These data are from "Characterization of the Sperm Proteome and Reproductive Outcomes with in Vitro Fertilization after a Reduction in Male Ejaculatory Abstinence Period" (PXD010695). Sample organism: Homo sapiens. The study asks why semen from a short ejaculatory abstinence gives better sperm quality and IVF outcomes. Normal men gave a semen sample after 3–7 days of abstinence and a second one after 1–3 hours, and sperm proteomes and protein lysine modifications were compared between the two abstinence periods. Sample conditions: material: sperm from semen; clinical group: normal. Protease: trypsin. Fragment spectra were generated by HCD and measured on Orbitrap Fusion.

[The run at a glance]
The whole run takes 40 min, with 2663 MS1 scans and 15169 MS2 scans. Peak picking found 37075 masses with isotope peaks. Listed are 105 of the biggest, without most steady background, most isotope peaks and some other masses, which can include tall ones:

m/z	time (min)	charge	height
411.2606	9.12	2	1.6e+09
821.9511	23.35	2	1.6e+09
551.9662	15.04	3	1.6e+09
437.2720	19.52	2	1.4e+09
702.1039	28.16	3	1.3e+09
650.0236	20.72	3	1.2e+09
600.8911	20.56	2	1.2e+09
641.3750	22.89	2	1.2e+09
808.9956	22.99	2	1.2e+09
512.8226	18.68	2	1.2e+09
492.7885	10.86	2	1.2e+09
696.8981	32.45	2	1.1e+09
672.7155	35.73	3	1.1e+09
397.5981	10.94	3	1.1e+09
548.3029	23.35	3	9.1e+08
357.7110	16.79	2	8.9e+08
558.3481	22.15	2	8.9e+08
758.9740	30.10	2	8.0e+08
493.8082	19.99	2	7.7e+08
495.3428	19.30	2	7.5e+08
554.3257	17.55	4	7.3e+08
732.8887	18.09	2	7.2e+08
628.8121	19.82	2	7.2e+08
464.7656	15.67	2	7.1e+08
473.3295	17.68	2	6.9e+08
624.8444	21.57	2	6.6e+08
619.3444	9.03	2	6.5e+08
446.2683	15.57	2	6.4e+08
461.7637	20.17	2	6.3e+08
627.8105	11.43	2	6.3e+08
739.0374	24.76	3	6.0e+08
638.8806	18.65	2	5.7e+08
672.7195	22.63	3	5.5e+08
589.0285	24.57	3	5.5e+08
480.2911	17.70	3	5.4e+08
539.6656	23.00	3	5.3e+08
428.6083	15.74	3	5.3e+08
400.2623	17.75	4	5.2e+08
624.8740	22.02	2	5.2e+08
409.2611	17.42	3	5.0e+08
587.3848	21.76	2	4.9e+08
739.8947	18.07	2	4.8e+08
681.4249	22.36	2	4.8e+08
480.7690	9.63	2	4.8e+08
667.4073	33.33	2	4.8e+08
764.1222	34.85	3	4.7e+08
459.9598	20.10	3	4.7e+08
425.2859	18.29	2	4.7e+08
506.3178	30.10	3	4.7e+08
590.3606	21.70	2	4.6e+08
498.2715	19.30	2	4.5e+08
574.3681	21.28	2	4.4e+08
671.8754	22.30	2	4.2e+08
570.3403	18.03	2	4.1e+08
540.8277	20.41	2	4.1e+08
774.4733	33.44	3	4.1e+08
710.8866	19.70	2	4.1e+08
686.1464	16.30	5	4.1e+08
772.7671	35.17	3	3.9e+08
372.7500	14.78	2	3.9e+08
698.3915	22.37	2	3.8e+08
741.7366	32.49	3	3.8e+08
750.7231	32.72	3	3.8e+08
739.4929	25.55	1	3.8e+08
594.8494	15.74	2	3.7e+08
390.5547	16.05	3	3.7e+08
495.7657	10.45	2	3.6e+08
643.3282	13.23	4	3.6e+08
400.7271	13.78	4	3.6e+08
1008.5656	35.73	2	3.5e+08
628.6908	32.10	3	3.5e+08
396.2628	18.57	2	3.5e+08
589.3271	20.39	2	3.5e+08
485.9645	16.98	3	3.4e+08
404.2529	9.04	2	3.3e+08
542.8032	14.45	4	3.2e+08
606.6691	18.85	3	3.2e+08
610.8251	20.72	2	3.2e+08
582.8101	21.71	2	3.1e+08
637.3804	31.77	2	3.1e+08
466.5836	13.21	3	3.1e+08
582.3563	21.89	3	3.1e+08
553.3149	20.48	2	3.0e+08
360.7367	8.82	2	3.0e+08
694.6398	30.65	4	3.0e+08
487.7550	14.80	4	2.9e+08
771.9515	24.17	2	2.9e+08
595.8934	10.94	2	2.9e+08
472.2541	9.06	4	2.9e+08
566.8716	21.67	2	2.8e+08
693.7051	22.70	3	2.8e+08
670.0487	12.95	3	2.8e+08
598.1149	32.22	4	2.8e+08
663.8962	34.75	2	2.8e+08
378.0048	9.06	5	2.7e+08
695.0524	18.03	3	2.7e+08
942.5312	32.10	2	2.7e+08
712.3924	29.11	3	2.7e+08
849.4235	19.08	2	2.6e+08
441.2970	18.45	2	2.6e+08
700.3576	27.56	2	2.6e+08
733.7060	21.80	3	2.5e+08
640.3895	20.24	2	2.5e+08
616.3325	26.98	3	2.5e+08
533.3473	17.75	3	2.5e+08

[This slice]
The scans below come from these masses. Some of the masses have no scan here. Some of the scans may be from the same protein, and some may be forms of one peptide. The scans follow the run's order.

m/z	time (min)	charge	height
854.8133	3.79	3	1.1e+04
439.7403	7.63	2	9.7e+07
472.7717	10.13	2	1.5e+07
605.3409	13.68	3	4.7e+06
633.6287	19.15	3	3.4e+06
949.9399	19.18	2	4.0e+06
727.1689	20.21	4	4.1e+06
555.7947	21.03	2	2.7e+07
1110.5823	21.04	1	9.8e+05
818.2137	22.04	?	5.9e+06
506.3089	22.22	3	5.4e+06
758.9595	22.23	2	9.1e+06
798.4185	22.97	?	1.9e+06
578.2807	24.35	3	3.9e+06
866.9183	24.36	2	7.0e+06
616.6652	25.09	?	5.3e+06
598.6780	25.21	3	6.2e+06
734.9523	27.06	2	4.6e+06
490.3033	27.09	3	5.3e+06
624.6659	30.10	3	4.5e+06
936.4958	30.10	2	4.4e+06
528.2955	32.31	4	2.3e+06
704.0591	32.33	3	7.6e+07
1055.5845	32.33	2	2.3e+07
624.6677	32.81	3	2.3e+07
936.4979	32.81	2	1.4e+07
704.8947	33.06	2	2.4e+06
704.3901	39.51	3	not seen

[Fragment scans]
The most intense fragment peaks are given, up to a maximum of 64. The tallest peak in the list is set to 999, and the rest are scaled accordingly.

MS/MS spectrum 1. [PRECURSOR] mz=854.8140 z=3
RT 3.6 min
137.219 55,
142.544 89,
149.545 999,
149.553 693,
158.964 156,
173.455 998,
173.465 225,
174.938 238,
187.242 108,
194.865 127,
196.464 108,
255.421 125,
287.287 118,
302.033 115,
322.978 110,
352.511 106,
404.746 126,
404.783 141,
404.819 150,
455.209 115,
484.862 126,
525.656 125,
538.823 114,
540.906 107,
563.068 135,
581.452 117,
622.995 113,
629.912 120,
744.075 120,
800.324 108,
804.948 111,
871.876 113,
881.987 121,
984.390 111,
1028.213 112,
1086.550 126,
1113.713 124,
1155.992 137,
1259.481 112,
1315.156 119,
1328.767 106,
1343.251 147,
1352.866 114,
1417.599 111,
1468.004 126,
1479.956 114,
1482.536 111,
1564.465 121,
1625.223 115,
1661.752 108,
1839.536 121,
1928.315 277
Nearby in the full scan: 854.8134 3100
Fragment assignments: none made
Likeliest peptide: not identified

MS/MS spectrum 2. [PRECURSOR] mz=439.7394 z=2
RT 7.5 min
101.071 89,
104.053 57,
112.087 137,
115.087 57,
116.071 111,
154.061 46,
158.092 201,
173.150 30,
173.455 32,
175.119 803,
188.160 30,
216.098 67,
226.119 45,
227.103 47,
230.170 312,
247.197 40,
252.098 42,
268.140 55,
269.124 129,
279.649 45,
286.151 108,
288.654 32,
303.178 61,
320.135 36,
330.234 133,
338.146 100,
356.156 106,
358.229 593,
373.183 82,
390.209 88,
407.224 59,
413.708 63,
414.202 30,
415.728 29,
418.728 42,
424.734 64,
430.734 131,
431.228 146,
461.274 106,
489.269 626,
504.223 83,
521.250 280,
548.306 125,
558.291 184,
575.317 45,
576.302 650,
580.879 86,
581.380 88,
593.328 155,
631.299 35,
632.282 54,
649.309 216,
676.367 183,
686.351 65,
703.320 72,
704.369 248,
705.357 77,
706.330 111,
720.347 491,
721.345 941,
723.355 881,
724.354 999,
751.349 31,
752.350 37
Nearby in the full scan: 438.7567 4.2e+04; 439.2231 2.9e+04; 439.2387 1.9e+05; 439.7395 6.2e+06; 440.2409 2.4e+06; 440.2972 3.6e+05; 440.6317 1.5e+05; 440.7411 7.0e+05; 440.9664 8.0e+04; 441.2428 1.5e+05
Fragment assignments: 104.053: imm M, 112.087: imm R-NH3, 158.092: y1-NH3, 175.119: y1, 216.098: int(SGA), 230.170: whole tag, 286.151: y3-NH3, 303.178: y3, 330.234: a2, 358.229: b2, 373.183: y4-NH3, 390.209: y4, 430.734: precursor-H2O^2+, 431.228: precursor-NH3^2+, 461.274: a3, 489.269: b3, 504.223: y5-NH3, 521.250: y5, 548.306: a4, 558.291: b4-H2O, 576.302: b4, 686.351: b6-H2O
Likeliest peptide: [TMT6plex]-AGMSGAR, probability 35%

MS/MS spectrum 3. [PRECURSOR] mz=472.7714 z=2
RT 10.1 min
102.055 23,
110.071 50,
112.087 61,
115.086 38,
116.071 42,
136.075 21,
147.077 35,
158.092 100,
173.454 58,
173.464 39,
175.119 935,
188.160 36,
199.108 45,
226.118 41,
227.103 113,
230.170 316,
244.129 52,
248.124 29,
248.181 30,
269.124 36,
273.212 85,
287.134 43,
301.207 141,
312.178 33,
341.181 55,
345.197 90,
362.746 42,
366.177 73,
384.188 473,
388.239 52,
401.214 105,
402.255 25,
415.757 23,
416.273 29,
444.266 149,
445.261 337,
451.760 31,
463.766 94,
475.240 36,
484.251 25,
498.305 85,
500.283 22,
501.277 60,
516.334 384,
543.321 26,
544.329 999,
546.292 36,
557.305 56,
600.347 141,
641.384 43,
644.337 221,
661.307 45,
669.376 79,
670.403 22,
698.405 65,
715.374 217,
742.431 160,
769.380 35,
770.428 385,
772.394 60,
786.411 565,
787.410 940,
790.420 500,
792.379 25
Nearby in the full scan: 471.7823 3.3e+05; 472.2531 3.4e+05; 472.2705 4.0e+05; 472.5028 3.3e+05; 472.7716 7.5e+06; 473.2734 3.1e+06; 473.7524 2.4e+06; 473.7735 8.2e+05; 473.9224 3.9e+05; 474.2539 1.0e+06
Fragment assignments: 102.055: imm E, 112.087: imm R-NH3, 158.092: y1-NH3, 175.119: y1, 199.108: int(PE-CO), 226.118: int(SGV-H2O), 227.103: int(PE), 230.170: whole tag, 244.129: int(SGV), 273.212: a1, 287.134: y2-NH3, 301.207: b1, 341.181: int(SGVP), 384.188: y3-NH3, 388.239: b2, 401.214: y3, 445.261: b3, 463.766: precursor-H2O^2+, 500.283: y4, 516.334: a4, 544.329: b4, 557.305: y5, 641.384: b5, 644.337: y6, 742.431: a6, 770.428: b6
Likeliest peptide: [TMT6plex]-ASGVPER, probability 99%

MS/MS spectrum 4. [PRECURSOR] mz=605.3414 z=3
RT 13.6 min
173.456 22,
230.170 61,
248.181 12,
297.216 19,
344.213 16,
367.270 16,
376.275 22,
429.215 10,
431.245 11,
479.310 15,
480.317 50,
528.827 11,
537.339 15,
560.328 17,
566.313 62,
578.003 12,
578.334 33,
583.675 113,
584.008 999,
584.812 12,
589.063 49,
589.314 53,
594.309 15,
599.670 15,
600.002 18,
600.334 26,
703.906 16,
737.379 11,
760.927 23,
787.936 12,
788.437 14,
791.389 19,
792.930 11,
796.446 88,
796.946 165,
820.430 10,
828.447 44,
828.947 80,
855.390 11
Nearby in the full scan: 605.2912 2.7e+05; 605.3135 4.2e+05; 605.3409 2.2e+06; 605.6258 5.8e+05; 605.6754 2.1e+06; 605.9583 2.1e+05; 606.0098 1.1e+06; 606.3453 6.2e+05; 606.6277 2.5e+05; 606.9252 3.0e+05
Fragment assignments: 230.170: whole tag, 344.213: b1, 367.270: y2^2+, 376.275: y1, 431.245: b2, 480.317: y4^2+, 528.827: y5-NH3^2+, 537.339: y5^2+, 566.313: a3, 584.008: precursor-CH4SO^3+, 594.309: b3, 599.670: precursor-NH3^3+, 600.002: precursor-NH3^3+ isotope, 600.334: precursor-NH3^3+ 2nd isotope, 791.389: b5-CH4SO, 855.390: b5
Likeliest peptide: [TMT6plex]-NSYM[Oxidation]NPEK[TMT6plex]K[TMT6plex], probability 90%

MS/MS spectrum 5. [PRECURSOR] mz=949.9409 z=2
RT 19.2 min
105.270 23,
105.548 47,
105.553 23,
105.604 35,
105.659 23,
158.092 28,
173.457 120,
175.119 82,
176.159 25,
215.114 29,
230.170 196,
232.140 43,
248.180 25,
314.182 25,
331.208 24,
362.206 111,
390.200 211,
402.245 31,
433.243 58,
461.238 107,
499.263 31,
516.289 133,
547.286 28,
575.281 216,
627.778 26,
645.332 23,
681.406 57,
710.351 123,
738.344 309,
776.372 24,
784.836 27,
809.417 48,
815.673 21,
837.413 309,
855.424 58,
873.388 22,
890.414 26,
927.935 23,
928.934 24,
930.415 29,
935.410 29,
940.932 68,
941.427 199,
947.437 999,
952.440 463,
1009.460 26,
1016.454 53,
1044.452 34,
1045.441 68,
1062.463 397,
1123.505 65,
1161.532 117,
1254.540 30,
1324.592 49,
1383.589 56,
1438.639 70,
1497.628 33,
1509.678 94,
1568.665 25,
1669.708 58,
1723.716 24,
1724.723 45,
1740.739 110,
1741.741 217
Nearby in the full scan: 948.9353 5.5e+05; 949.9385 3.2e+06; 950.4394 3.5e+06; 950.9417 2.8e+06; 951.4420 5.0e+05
Fragment assignments: 158.092: y1-NH3, 175.119: y1, 215.114: y2-NH3, 230.170: whole tag, 232.140: y2, 314.182: y3-NH3, 331.208: y3, 362.206: a1, 390.200: b1, 402.245: y4, 433.243: a2, 461.238: b2, 499.263: y5-NH3, 516.289: y5, 547.286: a3, 575.281: b3, 645.332: y6, 710.351: a4, 738.344: b4, 776.372: y7, 809.417: a5, 837.413: b5, 873.388: y8-NH3, 890.414: y8, 930.415: y9-NH3, 935.410: b6-NH3, 940.932: precursor-H2O^2+, 941.427: precursor-NH3^2+, 947.437: y9, 952.440: b6, 1009.460: b7, 1044.452: y10-H2O, 1045.441: y10-NH3, 1062.463: y10, 1123.505: b8, 1161.532: y11, 1254.540: b9, 1324.592: y12, 1383.589: b10, 1438.639: y13, 1497.628: b11, 1509.678: y14, 1568.665: b12
Likeliest peptide: [TMT6plex]-C[Carbamidomethyl]ANYVN[Deamidated]GNMENAVGR, probability 99%

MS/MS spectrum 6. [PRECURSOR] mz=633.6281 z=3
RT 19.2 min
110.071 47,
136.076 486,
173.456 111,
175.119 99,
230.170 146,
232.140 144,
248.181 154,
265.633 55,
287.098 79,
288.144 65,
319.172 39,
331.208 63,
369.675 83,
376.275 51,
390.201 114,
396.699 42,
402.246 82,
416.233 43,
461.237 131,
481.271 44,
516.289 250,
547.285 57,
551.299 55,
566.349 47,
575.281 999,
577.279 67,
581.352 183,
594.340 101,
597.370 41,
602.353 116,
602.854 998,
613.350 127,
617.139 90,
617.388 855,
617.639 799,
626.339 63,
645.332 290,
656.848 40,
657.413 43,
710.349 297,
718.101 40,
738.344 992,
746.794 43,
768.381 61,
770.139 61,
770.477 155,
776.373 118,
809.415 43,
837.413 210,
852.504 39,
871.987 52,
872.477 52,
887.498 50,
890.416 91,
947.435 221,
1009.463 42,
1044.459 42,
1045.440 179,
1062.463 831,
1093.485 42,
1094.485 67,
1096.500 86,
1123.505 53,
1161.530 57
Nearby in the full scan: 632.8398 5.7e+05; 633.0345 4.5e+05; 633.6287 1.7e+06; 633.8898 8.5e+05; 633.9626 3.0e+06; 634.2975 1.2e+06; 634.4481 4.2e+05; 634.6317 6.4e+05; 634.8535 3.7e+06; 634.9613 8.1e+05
Same neutral mass as scan 5, at another charge and at about the same time. Shared peaks include scan 5's y4, y5, y6, y7, y8, y9, y10 and y11.
Fragment assignments: 136.076: imm Y, 175.119: y1, 230.170: whole tag, 232.140: y2, 287.098: int(N[Deamidated]GN), 331.208: y3, 390.201: b1, 402.246: y4, 461.237: b2, 516.289: y5, 547.285: a3, 575.281: b3, 645.332: y6, 710.349: a4, 738.344: b4, 776.373: y7, 809.415: a5, 837.413: b5, 890.416: y8, 947.435: y9, 1009.463: b7, 1044.459: y10-H2O, 1045.440: y10-NH3, 1062.463: y10, 1123.505: b8, 1161.530: y11
Likeliest peptide: [TMT6plex]-C[Carbamidomethyl]ANYVN[Deamidated]GNMENAVGR, probability 99%

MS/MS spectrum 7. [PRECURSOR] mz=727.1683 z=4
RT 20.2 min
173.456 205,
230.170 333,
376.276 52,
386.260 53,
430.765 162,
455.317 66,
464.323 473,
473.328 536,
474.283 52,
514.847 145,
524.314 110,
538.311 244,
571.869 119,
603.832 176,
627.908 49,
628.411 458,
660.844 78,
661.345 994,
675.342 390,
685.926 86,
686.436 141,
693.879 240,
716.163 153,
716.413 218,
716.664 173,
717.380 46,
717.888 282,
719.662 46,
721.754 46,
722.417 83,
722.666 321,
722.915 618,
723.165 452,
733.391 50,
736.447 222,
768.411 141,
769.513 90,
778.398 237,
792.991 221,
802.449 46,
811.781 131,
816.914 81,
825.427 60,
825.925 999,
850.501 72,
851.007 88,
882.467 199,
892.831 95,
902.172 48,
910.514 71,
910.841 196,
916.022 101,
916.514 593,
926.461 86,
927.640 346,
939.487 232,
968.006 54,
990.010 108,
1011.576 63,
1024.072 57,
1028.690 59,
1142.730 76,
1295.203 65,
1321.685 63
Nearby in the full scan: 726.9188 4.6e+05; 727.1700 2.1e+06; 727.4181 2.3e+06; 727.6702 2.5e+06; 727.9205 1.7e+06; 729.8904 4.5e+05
Fragment assignments: 230.170: whole tag, 376.276: y1, 430.765: b4^2+, 455.317: y2-H2O, 464.323: y4^2+, 473.328: y2, 474.283: b5^2+, 514.847: y5^2+, 538.311: b6^2+, 571.869: y6^2+, 603.832: b7^2+, 628.411: y7^2+, 661.345: b8^2+, 685.926: y8^2+, 717.888: b9^2+, 722.666: precursor-H2O^4+, 722.915: precursor-NH3^4+, 723.165: precursor-NH3^4+ isotope, 736.447: y9^2+, 768.411: b10^2+, 792.991: y10^2+, 811.781: b16^3+, 816.914: b11-H2O^2+, 825.925: b11^2+, 850.501: y11^2+, 851.007: y11^2+ isotope, 882.467: b12^2+, 916.022: y12^2+, 927.640: y4, 939.487: b13^2+, 990.010: b14^2+, 1028.690: y5, 1142.730: y6, 1321.685: b8
Likeliest peptide: [TMT6plex]-GK[TMT6plex]SESQMDITDINTPK[TMT6plex]PK[TMT6plex], probability 99%

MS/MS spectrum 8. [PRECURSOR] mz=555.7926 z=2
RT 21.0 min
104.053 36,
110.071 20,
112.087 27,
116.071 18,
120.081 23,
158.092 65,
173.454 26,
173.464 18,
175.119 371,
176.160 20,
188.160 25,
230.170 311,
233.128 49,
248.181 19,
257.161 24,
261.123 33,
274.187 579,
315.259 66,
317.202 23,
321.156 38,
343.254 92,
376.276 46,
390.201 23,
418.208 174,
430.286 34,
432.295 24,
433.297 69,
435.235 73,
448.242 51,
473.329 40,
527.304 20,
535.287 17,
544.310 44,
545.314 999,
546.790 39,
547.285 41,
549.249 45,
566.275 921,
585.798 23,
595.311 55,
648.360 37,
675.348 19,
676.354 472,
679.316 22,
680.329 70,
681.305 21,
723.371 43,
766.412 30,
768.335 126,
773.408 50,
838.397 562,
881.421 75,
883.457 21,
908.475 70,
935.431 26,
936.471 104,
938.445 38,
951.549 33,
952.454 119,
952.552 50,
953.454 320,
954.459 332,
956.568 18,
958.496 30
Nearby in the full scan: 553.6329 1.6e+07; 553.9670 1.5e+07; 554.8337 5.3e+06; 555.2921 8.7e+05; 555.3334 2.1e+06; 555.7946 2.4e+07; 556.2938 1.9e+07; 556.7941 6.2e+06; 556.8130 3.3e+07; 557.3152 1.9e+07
Fragment assignments: 104.053: imm M, 112.087: imm R-NH3, 158.092: y1-NH3, 175.119: y1, 230.170: whole tag, 233.128: int(PY-CO), 261.123: int(PY), 315.259: a1, 321.156: y2-NH3, 343.254: b1, 418.208: y3-NH3, 430.286: b2, 435.235: y3, 527.304: b3-H2O, 545.314: b3, 546.790: precursor-H2O^2+, 547.285: precursor-NH3^2+, 549.249: y4-NH3, 566.275: y4, 648.360: a4, 676.354: b4, 681.305: y5, 768.335: y6, 773.408: b5, 908.475: a6, 936.471: b6
Likeliest peptide: [TMT6plex]-LSDMPYR, probability 99%

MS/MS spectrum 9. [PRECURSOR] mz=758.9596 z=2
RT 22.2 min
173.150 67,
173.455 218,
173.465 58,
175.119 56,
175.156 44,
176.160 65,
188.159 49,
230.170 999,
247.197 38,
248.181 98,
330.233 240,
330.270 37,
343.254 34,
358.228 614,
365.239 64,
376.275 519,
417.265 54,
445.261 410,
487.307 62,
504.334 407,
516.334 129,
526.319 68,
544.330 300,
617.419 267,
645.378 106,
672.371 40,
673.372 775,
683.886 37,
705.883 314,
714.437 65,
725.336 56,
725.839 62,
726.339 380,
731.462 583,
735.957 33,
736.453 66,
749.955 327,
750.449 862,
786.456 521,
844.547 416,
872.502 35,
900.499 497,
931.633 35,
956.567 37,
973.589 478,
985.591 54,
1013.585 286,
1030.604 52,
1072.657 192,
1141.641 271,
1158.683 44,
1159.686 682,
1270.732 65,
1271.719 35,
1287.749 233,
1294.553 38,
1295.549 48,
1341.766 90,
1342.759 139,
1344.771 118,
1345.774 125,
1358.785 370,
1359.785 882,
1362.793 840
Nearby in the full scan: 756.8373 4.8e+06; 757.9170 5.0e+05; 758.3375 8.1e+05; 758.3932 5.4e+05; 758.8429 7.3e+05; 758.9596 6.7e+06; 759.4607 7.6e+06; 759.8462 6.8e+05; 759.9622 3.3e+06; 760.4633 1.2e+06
Fragment assignments: 230.170: whole tag, 330.233: a1, 358.228: b1, 376.275: y1, 417.265: a2, 445.261: b2, 504.334: y2, 516.334: a3, 526.319: b3-H2O, 544.330: b3, 617.419: y3, 645.378: a4, 673.372: b4, 714.437: y4-NH3, 731.462: y4, 749.955: precursor-H2O^2+, 750.449: precursor-NH3^2+, 786.456: b5, 844.547: y5, 872.502: a6, 900.499: b6, 956.567: y6-NH3, 973.589: y6, 985.591: a7, 1013.585: b7, 1072.657: y7, 1141.641: b8, 1159.686: y8
Likeliest peptide: [TMT6plex]-QSVEINLQK[TMT6plex], probability 99%

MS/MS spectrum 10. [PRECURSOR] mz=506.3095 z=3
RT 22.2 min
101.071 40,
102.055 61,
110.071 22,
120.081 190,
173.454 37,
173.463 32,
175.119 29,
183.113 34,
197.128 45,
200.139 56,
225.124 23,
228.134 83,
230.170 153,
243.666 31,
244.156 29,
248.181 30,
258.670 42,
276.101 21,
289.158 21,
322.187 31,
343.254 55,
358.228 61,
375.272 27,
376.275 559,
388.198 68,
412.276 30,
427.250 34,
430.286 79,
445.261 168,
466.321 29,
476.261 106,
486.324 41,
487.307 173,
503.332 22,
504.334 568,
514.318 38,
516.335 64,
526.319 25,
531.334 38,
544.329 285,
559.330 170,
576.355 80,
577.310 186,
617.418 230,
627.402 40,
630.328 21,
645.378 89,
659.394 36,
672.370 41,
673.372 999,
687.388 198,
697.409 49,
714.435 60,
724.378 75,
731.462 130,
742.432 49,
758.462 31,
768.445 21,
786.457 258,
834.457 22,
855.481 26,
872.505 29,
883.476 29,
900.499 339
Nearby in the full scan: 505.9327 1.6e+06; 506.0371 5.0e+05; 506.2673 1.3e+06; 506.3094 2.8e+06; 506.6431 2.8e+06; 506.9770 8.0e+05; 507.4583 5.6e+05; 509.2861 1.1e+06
Same neutral mass as scan 9, at another charge and at about the same time. The peaks in common include scan 9's b3, b4, b5, b6, y1, y2, y3 and y4.
Fragment assignments: 101.071: imm Q, 102.055: imm E, 200.139: int(IN-CO), 228.134: int(IN), 230.170: whole tag, 244.156: y2-NH3^2+, 358.228: b1, 376.275: y1, 427.250: b2-H2O, 445.261: b2, 486.324: y2-H2O, 504.334: y2, 516.335: a3, 526.319: b3-H2O, 544.329: b3, 617.418: y3, 645.378: a4, 673.372: b4, 714.435: y4-NH3, 731.462: y4, 758.462: a5, 768.445: b5-H2O, 786.457: b5, 872.505: a6, 883.476: b6-NH3, 900.499: b6
Likeliest peptide: [TMT6plex]-QSVEINLQK[TMT6plex], probability 99%

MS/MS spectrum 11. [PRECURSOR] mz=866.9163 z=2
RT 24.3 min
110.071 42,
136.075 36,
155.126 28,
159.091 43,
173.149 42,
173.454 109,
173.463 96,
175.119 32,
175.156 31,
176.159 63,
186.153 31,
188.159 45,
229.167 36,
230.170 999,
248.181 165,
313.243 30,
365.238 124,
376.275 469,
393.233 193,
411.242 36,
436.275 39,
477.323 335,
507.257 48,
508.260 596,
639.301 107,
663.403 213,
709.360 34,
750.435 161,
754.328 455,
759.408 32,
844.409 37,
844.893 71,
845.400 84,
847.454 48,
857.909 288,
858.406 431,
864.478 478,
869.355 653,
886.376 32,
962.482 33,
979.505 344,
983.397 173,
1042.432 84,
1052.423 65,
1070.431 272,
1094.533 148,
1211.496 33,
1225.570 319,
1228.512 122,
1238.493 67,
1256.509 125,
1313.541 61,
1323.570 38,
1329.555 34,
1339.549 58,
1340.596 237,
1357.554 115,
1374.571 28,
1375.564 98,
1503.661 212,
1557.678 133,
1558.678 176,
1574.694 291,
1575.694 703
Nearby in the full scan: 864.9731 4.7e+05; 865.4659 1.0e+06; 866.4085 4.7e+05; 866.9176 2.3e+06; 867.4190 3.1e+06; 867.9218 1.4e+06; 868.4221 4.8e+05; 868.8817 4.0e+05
Fragment assignments: 136.075: imm Y, 159.091: imm W, 230.170: whole tag, 365.238: a1, 376.275: y1, 393.233: b1, 477.323: y2, 508.260: b2, 639.301: b3, 663.403: y3, 750.435: y4, 754.328: b4, 847.454: y5-NH3, 857.909: precursor-H2O^2+, 858.406: precursor-NH3^2+, 864.478: y5, 869.355: b5, 962.482: y6-NH3, 979.505: y6, 983.397: b6, 1042.432: a7, 1052.423: b7-H2O, 1070.431: b7, 1094.533: y7, 1225.570: y8, 1228.512: a8, 1238.493: b8-H2O, 1256.509: b8, 1323.570: y9-NH3, 1329.555: a9, 1339.549: b9-H2O, 1340.596: y9, 1357.554: b9
Likeliest peptide: [TMT6plex]-YDMDDNSWTK[TMT6plex], probability 99%

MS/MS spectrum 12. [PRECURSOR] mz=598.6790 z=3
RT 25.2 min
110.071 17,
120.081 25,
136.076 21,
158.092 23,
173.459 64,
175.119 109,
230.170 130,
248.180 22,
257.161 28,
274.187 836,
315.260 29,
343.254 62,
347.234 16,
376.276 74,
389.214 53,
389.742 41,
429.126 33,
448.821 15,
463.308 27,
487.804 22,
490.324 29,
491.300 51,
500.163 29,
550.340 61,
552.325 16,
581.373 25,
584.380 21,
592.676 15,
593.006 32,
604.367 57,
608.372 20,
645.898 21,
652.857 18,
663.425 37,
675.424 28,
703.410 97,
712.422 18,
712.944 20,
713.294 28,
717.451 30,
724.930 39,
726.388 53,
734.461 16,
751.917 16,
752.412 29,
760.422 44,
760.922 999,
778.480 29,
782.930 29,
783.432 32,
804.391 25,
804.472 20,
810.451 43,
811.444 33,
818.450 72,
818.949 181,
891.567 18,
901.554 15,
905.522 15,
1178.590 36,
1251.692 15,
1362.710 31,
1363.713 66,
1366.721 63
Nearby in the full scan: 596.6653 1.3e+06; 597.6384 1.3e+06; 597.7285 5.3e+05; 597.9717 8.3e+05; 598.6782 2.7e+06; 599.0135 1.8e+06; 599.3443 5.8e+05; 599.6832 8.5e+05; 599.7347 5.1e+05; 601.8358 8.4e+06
Fragment assignments: 120.081: imm F, 158.092: y1-NH3, 175.119: y1, 230.170: whole tag, 257.161: y2-NH3, 274.187: y2, 315.260: a1, 343.254: b1, 389.214: y3, 490.324: b2, 581.373: b6^2+, 592.676: precursor-H2O^3+, 593.006: precursor-NH3^3+, 604.367: b3, 645.898: b7^2+, 652.857: y9^2+, 703.410: b8^2+, 717.451: b4, 726.388: y10^2+, 751.917: b9-H2O^2+, 752.412: b9-NH3^2+, 760.922: b9^2+, 810.451: b10^2+
Likeliest peptide: [TMT6plex]-LFNLSK[TMT6plex]EDDVR, probability 99%

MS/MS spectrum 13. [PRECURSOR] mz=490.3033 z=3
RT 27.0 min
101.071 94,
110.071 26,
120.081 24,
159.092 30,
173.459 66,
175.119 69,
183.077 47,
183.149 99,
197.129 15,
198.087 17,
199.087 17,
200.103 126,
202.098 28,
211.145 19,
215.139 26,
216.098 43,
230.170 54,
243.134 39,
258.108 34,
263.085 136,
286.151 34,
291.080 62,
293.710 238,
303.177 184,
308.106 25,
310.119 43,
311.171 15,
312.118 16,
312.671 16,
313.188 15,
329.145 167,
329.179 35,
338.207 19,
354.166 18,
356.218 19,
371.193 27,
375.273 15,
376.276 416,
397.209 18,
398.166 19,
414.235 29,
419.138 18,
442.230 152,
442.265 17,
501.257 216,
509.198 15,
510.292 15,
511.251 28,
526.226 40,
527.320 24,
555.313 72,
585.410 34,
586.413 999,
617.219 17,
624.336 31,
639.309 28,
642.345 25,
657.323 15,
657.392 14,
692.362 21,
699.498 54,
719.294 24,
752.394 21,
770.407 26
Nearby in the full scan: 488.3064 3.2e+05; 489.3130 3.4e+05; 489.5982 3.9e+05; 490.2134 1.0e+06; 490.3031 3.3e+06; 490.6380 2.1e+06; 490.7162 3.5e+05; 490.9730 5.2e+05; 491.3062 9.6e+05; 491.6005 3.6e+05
Fragment assignments: 101.071: imm Q, 183.077: b2-NH3, 183.149: int(LP-CO), 198.087: int(SQ-H2O), 200.103: b2, 211.145: int(LP), 215.139: int(EI-CO), 216.098: int(SQ), 230.170: whole tag, 243.134: int(EI), 258.108: int(QE), 293.710: y3^2+, 312.118: b3-NH3, 329.145: b3, 338.207: int(EIL-H2O), 356.218: int(EIL), 371.193: int(QEI), 376.276: y1, 414.235: a4, 442.230: b4, 442.265: int(ILSQ), 527.320: a5, 555.313: b5, 586.413: y3, 624.336: b6-H2O, 642.345: b6, 699.498: y4, 752.394: b7-H2O, 770.407: b7
Likeliest peptide: AQEILSQLPIK[TMT6plex], probability 99%

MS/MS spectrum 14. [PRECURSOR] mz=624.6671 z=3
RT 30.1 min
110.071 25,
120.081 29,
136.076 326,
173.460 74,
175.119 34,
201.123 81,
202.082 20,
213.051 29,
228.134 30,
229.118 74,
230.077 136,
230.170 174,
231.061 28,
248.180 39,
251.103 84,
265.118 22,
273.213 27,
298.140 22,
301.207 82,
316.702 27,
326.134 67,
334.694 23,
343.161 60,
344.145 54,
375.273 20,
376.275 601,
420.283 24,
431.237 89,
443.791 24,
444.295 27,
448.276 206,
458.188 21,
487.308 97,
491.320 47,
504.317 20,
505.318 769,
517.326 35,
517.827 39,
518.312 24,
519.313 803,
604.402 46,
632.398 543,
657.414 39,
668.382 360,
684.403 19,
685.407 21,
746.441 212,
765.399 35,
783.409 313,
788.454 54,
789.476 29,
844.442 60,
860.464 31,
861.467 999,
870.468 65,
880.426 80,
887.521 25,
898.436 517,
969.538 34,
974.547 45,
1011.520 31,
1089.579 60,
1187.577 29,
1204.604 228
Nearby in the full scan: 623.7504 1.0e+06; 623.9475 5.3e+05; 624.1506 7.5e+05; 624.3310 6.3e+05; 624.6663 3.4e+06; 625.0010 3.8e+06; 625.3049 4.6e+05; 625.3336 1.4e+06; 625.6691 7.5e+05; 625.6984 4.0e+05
Fragment assignments: 120.081: imm F, 136.076: imm Y, 201.123: int(DL-CO), 202.082: int(ND-CO), 228.134: int(LN), 229.118: int(DL), 230.077: int(ND), 230.170: whole tag, 231.061: int(DD), 273.213: a1, 301.207: b1, 334.694: y3^2+, 343.161: int(LND), 344.145: int(DLD), 376.275: y1, 420.283: a2, 448.276: b2, 458.188: int(NDLD), 487.308: y2-H2O, 491.320: a3, 505.318: y2, 519.313: b3, 604.402: a4, 632.398: b4, 668.382: y3, 746.441: b5, 765.399: y4-H2O, 783.409: y4, 844.442: b6-NH3, 861.467: b6, 880.426: y5-H2O, 898.436: y5, 974.547: b7, 1011.520: y6, 1089.579: b8, 1187.577: b9-NH3, 1204.604: b9
Likeliest peptide: [TMT6plex]-AFALNDLDDYEK[TMT6plex], probability 99%

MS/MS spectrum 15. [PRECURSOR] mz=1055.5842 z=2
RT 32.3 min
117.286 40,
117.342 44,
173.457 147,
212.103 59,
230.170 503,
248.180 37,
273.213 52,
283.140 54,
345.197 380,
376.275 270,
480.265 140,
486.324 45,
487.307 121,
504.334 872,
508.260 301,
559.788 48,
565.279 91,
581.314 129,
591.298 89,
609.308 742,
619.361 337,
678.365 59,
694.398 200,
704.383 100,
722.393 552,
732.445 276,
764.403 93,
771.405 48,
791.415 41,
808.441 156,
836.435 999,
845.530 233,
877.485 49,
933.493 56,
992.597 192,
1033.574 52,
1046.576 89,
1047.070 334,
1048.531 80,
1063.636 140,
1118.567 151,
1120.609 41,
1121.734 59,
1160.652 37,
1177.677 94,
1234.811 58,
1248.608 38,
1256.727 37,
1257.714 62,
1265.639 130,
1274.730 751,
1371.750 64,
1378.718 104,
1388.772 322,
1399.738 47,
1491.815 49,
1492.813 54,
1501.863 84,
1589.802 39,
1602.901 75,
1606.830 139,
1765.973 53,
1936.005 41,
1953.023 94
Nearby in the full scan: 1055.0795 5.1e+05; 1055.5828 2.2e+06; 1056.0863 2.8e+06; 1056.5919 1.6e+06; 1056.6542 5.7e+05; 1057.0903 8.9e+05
Fragment assignments: 212.103: int(NP), 230.170: whole tag, 283.140: int(PNA), 345.197: b1, 376.275: y1, 480.265: a2, 486.324: y2-H2O, 487.307: y2-NH3, 504.334: y2, 508.260: b2, 581.314: a3, 591.298: b3-H2O, 609.308: b3, 619.361: y3, 694.398: a4, 704.383: b4-H2O, 722.393: b4, 732.445: y4, 808.441: a5, 836.435: b5, 845.530: y5, 933.493: b6, 992.597: y6, 1046.576: precursor-H2O^2+, 1047.070: precursor-NH3^2+, 1063.636: y7, 1118.567: b8, 1160.652: y8-NH3, 1177.677: y8, 1248.608: b9-NH3, 1256.727: y9-H2O, 1257.714: y9-NH3, 1265.639: b9, 1274.730: y9, 1371.750: y10-NH3, 1378.718: b10, 1388.772: y10, 1491.815: b11, 1492.813: b11 isotope, 1501.863: y11, 1589.802: b12-NH3, 1602.901: y12, 1606.830: b12, 1765.973: y13
Likeliest peptide: [TMT6plex]-DYTINPNAFLLDQK[TMT6plex], probability 99%

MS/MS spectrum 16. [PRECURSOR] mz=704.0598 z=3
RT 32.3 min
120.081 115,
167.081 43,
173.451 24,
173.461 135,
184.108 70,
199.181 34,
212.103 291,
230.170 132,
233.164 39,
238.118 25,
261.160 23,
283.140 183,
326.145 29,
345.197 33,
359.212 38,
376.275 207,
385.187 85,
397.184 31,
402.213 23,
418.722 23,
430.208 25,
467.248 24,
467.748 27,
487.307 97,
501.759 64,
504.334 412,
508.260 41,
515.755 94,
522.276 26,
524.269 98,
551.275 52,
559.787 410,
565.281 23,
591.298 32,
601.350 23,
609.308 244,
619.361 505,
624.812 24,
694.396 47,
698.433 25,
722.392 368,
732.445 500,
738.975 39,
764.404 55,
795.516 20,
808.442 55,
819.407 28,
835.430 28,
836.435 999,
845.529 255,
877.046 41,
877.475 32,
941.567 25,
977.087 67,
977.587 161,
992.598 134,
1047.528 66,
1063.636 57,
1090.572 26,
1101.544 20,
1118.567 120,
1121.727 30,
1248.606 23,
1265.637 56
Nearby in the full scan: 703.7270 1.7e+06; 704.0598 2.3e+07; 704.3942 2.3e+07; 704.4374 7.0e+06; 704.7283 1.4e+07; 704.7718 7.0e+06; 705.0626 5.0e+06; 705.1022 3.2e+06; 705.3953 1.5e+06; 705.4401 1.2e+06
Same neutral mass as scan 15, at another charge and at about the same time. Shared peaks include scan 15's b9, y1, y2, y3, y4, y5, y6 and y7.
Fragment assignments: 120.081: imm F, 184.108: int(NP-CO), 212.103: int(NP), 230.170: whole tag, 233.164: int(FL-CO), 261.160: int(FL), 283.140: int(PNA), 326.145: int(NPN), 345.197: b1, 376.275: y1, 397.184: int(NPNA), 430.208: int(PNAF), 487.307: y2-NH3, 504.334: y2, 508.260: b2, 591.298: b3-H2O, 601.350: y3-H2O, 609.308: b3, 619.361: y3, 694.396: a4, 722.392: b4, 732.445: y4, 808.442: a5, 819.407: b5-NH3, 836.435: b5, 845.529: y5, 992.598: y6, 1047.528: b7, 1063.636: y7, 1090.572: a8, 1101.544: b8-NH3, 1118.567: b8, 1248.606: b9-NH3, 1265.637: b9
Likeliest peptide: [TMT6plex]-DYTINPNAFLLDQK[TMT6plex], probability 99%

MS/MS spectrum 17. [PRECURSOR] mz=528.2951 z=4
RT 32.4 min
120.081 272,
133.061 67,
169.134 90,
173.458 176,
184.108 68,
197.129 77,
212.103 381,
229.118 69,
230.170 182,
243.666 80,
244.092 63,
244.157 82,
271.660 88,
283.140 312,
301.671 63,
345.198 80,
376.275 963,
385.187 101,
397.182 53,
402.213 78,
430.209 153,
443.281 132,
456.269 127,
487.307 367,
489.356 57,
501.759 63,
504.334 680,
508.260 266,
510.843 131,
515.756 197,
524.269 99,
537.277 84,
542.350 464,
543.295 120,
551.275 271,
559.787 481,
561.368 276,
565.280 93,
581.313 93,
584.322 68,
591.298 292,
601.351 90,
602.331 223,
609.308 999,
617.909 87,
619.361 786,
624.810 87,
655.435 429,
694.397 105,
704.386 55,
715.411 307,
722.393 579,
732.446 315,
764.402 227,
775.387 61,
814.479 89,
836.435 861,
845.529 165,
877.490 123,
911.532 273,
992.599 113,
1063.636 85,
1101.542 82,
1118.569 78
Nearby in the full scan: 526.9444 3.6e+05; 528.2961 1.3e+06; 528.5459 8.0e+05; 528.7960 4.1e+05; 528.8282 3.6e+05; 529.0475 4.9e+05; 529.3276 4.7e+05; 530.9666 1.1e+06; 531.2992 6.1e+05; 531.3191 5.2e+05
The same neutral mass as scan 15, in a different charge state and at about the same time. The peaks in common include scan 15's b8, y1, y2, y3, y4, y5, y6 and y7.
Fragment assignments: 120.081: imm F, 184.108: int(NP-CO), 212.103: int(NP), 229.118: int(LD), 230.170: whole tag, 244.092: int(DQ), 244.157: y2-NH3^2+, 283.140: int(PNA), 301.671: y3-NH3^2+, 345.198: b1, 376.275: y1, 397.182: int(NPNA), 430.209: int(PNAF), 487.307: y2-NH3, 504.334: y2, 508.260: b2, 543.295: int(PNAFL), 581.313: a3, 591.298: b3-H2O, 601.351: y3-H2O, 602.331: y3-NH3, 609.308: b3, 619.361: y3, 694.397: a4, 704.386: b4-H2O, 722.393: b4, 732.446: y4, 836.435: b5, 845.529: y5, 992.599: y6, 1063.636: y7, 1101.542: b8-NH3, 1118.569: b8
Likeliest peptide: [TMT6plex]-DYTINPNAFLLDQK[TMT6plex], probability 99%

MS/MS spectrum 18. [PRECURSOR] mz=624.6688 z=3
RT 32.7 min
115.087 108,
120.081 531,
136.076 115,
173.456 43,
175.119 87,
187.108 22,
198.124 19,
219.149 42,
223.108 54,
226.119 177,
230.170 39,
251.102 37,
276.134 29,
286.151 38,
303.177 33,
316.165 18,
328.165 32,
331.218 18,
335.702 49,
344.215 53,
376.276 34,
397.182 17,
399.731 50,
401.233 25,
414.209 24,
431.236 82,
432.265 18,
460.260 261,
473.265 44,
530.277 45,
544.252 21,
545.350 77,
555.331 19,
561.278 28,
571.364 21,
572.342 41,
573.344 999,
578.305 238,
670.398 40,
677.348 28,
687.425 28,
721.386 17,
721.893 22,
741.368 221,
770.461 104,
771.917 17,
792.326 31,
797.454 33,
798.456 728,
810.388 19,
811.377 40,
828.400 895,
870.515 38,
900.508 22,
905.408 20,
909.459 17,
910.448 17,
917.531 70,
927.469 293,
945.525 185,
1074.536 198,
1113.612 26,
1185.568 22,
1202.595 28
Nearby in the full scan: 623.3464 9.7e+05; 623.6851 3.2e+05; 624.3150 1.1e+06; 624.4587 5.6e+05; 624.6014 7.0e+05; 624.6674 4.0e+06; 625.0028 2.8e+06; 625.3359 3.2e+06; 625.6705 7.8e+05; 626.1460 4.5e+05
Fragment assignments: 120.081: imm F, 136.076: imm Y, 175.119: y1, 187.108: int(VS), 198.124: int(PQ-CO), 223.108: int(SY-CO), 226.119: int(PQ), 230.170: whole tag, 251.102: int(SY), 276.134: int(QF), 286.151: y2-NH3, 303.177: y2, 331.218: b1, 414.209: y3-NH3, 431.236: y3, 432.265: a2, 460.260: b2, 545.350: a3, 555.331: b3-H2O, 561.278: y4-NH3, 573.344: b3, 578.305: y4, 670.398: b4, 741.368: y5, 770.461: a5, 798.456: b5, 810.388: y6-H2O, 811.377: y6-NH3, 828.400: y6, 909.459: y7-H2O, 910.448: y7-NH3, 917.531: a6, 927.469: y7, 945.525: b6, 1074.536: y8, 1113.612: b8-H2O, 1185.568: y9-NH3, 1202.595: y9
Likeliest peptide: [TMT6plex]-TELPQFVSYFQQR, probability 99%

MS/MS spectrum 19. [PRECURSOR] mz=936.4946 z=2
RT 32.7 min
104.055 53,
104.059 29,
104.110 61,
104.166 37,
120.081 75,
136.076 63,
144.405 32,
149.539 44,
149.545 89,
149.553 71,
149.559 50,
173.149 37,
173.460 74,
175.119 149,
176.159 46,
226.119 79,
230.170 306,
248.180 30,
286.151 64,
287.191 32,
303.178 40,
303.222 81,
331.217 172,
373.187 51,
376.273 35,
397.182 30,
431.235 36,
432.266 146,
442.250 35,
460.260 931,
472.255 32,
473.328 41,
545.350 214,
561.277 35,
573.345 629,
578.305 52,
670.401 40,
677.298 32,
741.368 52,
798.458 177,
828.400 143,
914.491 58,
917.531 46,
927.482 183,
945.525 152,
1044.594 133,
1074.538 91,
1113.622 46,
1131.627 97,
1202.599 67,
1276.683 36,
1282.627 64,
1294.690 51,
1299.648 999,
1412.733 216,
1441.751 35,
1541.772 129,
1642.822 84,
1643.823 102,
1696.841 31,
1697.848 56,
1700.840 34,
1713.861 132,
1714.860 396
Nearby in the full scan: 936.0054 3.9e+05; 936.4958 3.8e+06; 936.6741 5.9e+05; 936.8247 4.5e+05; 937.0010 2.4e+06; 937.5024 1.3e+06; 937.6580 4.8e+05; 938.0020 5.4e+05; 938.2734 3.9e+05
Same neutral mass as scan 18, at another charge and at about the same time. The peaks in common include scan 18's y1, y2, y3, y4, y5, y6, y8 and y9.
Fragment assignments: 120.081: imm F, 136.076: imm Y, 175.119: y1, 226.119: int(PQ), 230.170: whole tag, 286.151: y2-NH3, 303.178: y2, 303.222: a1, 331.217: b1, 373.187: int(PQF), 431.235: y3, 432.266: a2, 442.250: b2-H2O, 460.260: b2, 472.255: int(PQFV), 545.350: a3, 561.277: y4-NH3, 573.345: b3, 578.305: y4, 670.401: b4, 741.368: y5, 798.458: b5, 828.400: y6, 917.531: a6, 945.525: b6, 1044.594: b7, 1074.538: y8, 1113.622: b8-H2O, 1131.627: b8, 1202.599: y9, 1276.683: b9-H2O, 1282.627: y10-NH3, 1294.690: b9, 1299.648: y10, 1412.733: y11, 1441.751: b10, 1541.772: y12
Likeliest peptide: [TMT6plex]-TELPQFVSYFQQR, probability 99%

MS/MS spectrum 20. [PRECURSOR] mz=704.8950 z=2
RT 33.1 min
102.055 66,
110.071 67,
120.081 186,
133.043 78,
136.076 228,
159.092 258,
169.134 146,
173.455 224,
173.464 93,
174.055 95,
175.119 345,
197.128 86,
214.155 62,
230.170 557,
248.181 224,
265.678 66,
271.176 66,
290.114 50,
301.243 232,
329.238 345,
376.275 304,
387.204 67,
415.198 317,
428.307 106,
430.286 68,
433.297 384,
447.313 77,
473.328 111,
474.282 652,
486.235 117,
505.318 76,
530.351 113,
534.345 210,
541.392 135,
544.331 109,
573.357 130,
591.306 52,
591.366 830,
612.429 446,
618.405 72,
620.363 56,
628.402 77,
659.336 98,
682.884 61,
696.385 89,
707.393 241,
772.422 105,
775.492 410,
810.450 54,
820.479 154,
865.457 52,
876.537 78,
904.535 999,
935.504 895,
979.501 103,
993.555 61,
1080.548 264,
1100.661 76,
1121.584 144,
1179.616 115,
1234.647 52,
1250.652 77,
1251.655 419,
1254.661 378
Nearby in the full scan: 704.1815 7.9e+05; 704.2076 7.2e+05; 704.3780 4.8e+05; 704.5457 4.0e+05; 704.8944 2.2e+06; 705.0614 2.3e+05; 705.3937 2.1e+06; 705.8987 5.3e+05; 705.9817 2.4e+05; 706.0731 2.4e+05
Fragment assignments: 136.076: imm Y, 159.092: imm W, 175.119: y1, 230.170: whole tag, 271.176: y2-NH3, 301.243: a1, 329.238: b1, 415.198: int(LDW), 430.286: b2, 474.282: y3, 544.331: b3, 696.385: precursor-NH3^2+, 707.393: b4, 820.479: b5, 865.457: y6, 935.504: b6, 979.501: y7, 1080.548: y8, 1121.584: b7
Likeliest peptide: [TMT6plex]-VTNYLDWIR, probability 99%

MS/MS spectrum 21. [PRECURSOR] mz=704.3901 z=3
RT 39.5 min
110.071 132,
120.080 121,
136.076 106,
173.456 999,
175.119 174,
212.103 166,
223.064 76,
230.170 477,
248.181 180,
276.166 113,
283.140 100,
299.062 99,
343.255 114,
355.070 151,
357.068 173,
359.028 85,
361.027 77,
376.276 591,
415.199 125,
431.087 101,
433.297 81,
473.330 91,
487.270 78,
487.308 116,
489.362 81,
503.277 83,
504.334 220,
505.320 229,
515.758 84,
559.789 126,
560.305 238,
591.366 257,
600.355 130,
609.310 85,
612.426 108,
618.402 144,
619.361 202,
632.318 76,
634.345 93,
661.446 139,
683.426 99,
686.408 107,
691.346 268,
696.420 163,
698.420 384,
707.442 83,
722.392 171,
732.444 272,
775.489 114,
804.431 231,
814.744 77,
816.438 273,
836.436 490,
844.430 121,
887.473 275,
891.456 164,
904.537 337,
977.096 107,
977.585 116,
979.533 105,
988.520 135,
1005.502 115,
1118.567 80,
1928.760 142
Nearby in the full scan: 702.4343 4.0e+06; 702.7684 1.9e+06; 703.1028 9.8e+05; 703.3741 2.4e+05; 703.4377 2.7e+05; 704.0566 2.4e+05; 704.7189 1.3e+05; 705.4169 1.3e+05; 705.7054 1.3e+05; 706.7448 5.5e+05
Fragment assignments: 120.080: imm F, 136.076: imm Y, 230.170: whole tag, 283.140: int(PNA), 376.276: y1, 487.308: y2-NH3, 504.334: y2, 609.310: b3, 619.361: y3, 722.392: b4, 732.444: y4, 836.436: b5, 1118.567: b8
Likeliest peptide: [TMT6plex]-DYTINPNAFLLDQK[TMT6plex] at M+1, probability 99%

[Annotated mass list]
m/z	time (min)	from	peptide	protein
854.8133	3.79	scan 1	unlabelled	-
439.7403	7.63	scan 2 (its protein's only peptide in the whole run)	[TMT6plex]-AGMSGAR (only a guess)	KIAA1958, if the peptide is right (rests on one peptide)
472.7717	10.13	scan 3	[TMT6plex]-ASGVPER	TTLL12
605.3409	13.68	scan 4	[TMT6plex]-NSYM[Oxidation]NPEK[TMT6plex]K[TMT6plex]	MME
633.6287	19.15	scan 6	[TMT6plex]-C[Carbamidomethyl]ANYVN[Deamidated]GNMENAVGR	MME
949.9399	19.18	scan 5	[TMT6plex]-C[Carbamidomethyl]ANYVN[Deamidated]GNMENAVGR	MME
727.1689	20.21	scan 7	[TMT6plex]-GK[TMT6plex]SESQMDITDINTPK[TMT6plex]PK[TMT6plex]	MME
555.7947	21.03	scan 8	[TMT6plex]-LSDMPYR	CCIN
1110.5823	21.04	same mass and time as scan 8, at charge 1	[TMT6plex]-LSDMPYR	CCIN
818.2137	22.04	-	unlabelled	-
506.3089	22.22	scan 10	[TMT6plex]-QSVEINLQK[TMT6plex]	CCIN
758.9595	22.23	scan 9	[TMT6plex]-QSVEINLQK[TMT6plex]	CCIN
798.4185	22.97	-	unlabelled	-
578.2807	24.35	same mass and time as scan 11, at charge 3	[TMT6plex]-YDMDDNSWTK[TMT6plex]	CCIN
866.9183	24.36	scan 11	[TMT6plex]-YDMDDNSWTK[TMT6plex]	CCIN
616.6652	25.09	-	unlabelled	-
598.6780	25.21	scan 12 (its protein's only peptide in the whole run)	[TMT6plex]-LFNLSK[TMT6plex]EDDVR	RPS6 (rests on one peptide)
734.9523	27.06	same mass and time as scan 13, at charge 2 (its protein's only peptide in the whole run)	AQEILSQLPIK[TMT6plex]	GLRX (rests on one peptide)
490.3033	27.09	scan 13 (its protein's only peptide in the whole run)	AQEILSQLPIK[TMT6plex]	GLRX (rests on one peptide)
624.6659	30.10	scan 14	[TMT6plex]-AFALNDLDDYEK[TMT6plex]	TTLL12
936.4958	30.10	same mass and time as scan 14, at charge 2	[TMT6plex]-AFALNDLDDYEK[TMT6plex]	TTLL12
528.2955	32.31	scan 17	[TMT6plex]-DYTINPNAFLLDQK[TMT6plex]	CCIN
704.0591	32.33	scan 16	[TMT6plex]-DYTINPNAFLLDQK[TMT6plex]	CCIN
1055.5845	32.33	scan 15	[TMT6plex]-DYTINPNAFLLDQK[TMT6plex]	CCIN
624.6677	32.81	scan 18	[TMT6plex]-TELPQFVSYFQQR	TTLL12
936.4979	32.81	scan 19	[TMT6plex]-TELPQFVSYFQQR	TTLL12
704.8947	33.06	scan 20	[TMT6plex]-VTNYLDWIR	PLAT
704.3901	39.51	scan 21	[TMT6plex]-DYTINPNAFLLDQK[TMT6plex] at M+1	CCIN

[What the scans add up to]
- Scans 3, 14, 18 and 19: 3 peptides of Tubulin--tyrosine ligase-like protein 12 (TTLL12, Q14166). These scans cover residues 41-47, 395-407 and 499-510 of its 644 residues.
- Scans 4, 5, 6 and 7: 3 peptides of Neprilysin (MME, P08473). These scans cover residues 2-19, 411-425 and 738-746 of its 750 residues.
- Scans 8, 9, 10, 11, 15, 16, 17 and 21: 4 peptides of Calicin (CCIN, Q13939). These scans cover residues 310-316, 348-357, 486-494 and 543-556 of its 588 residues.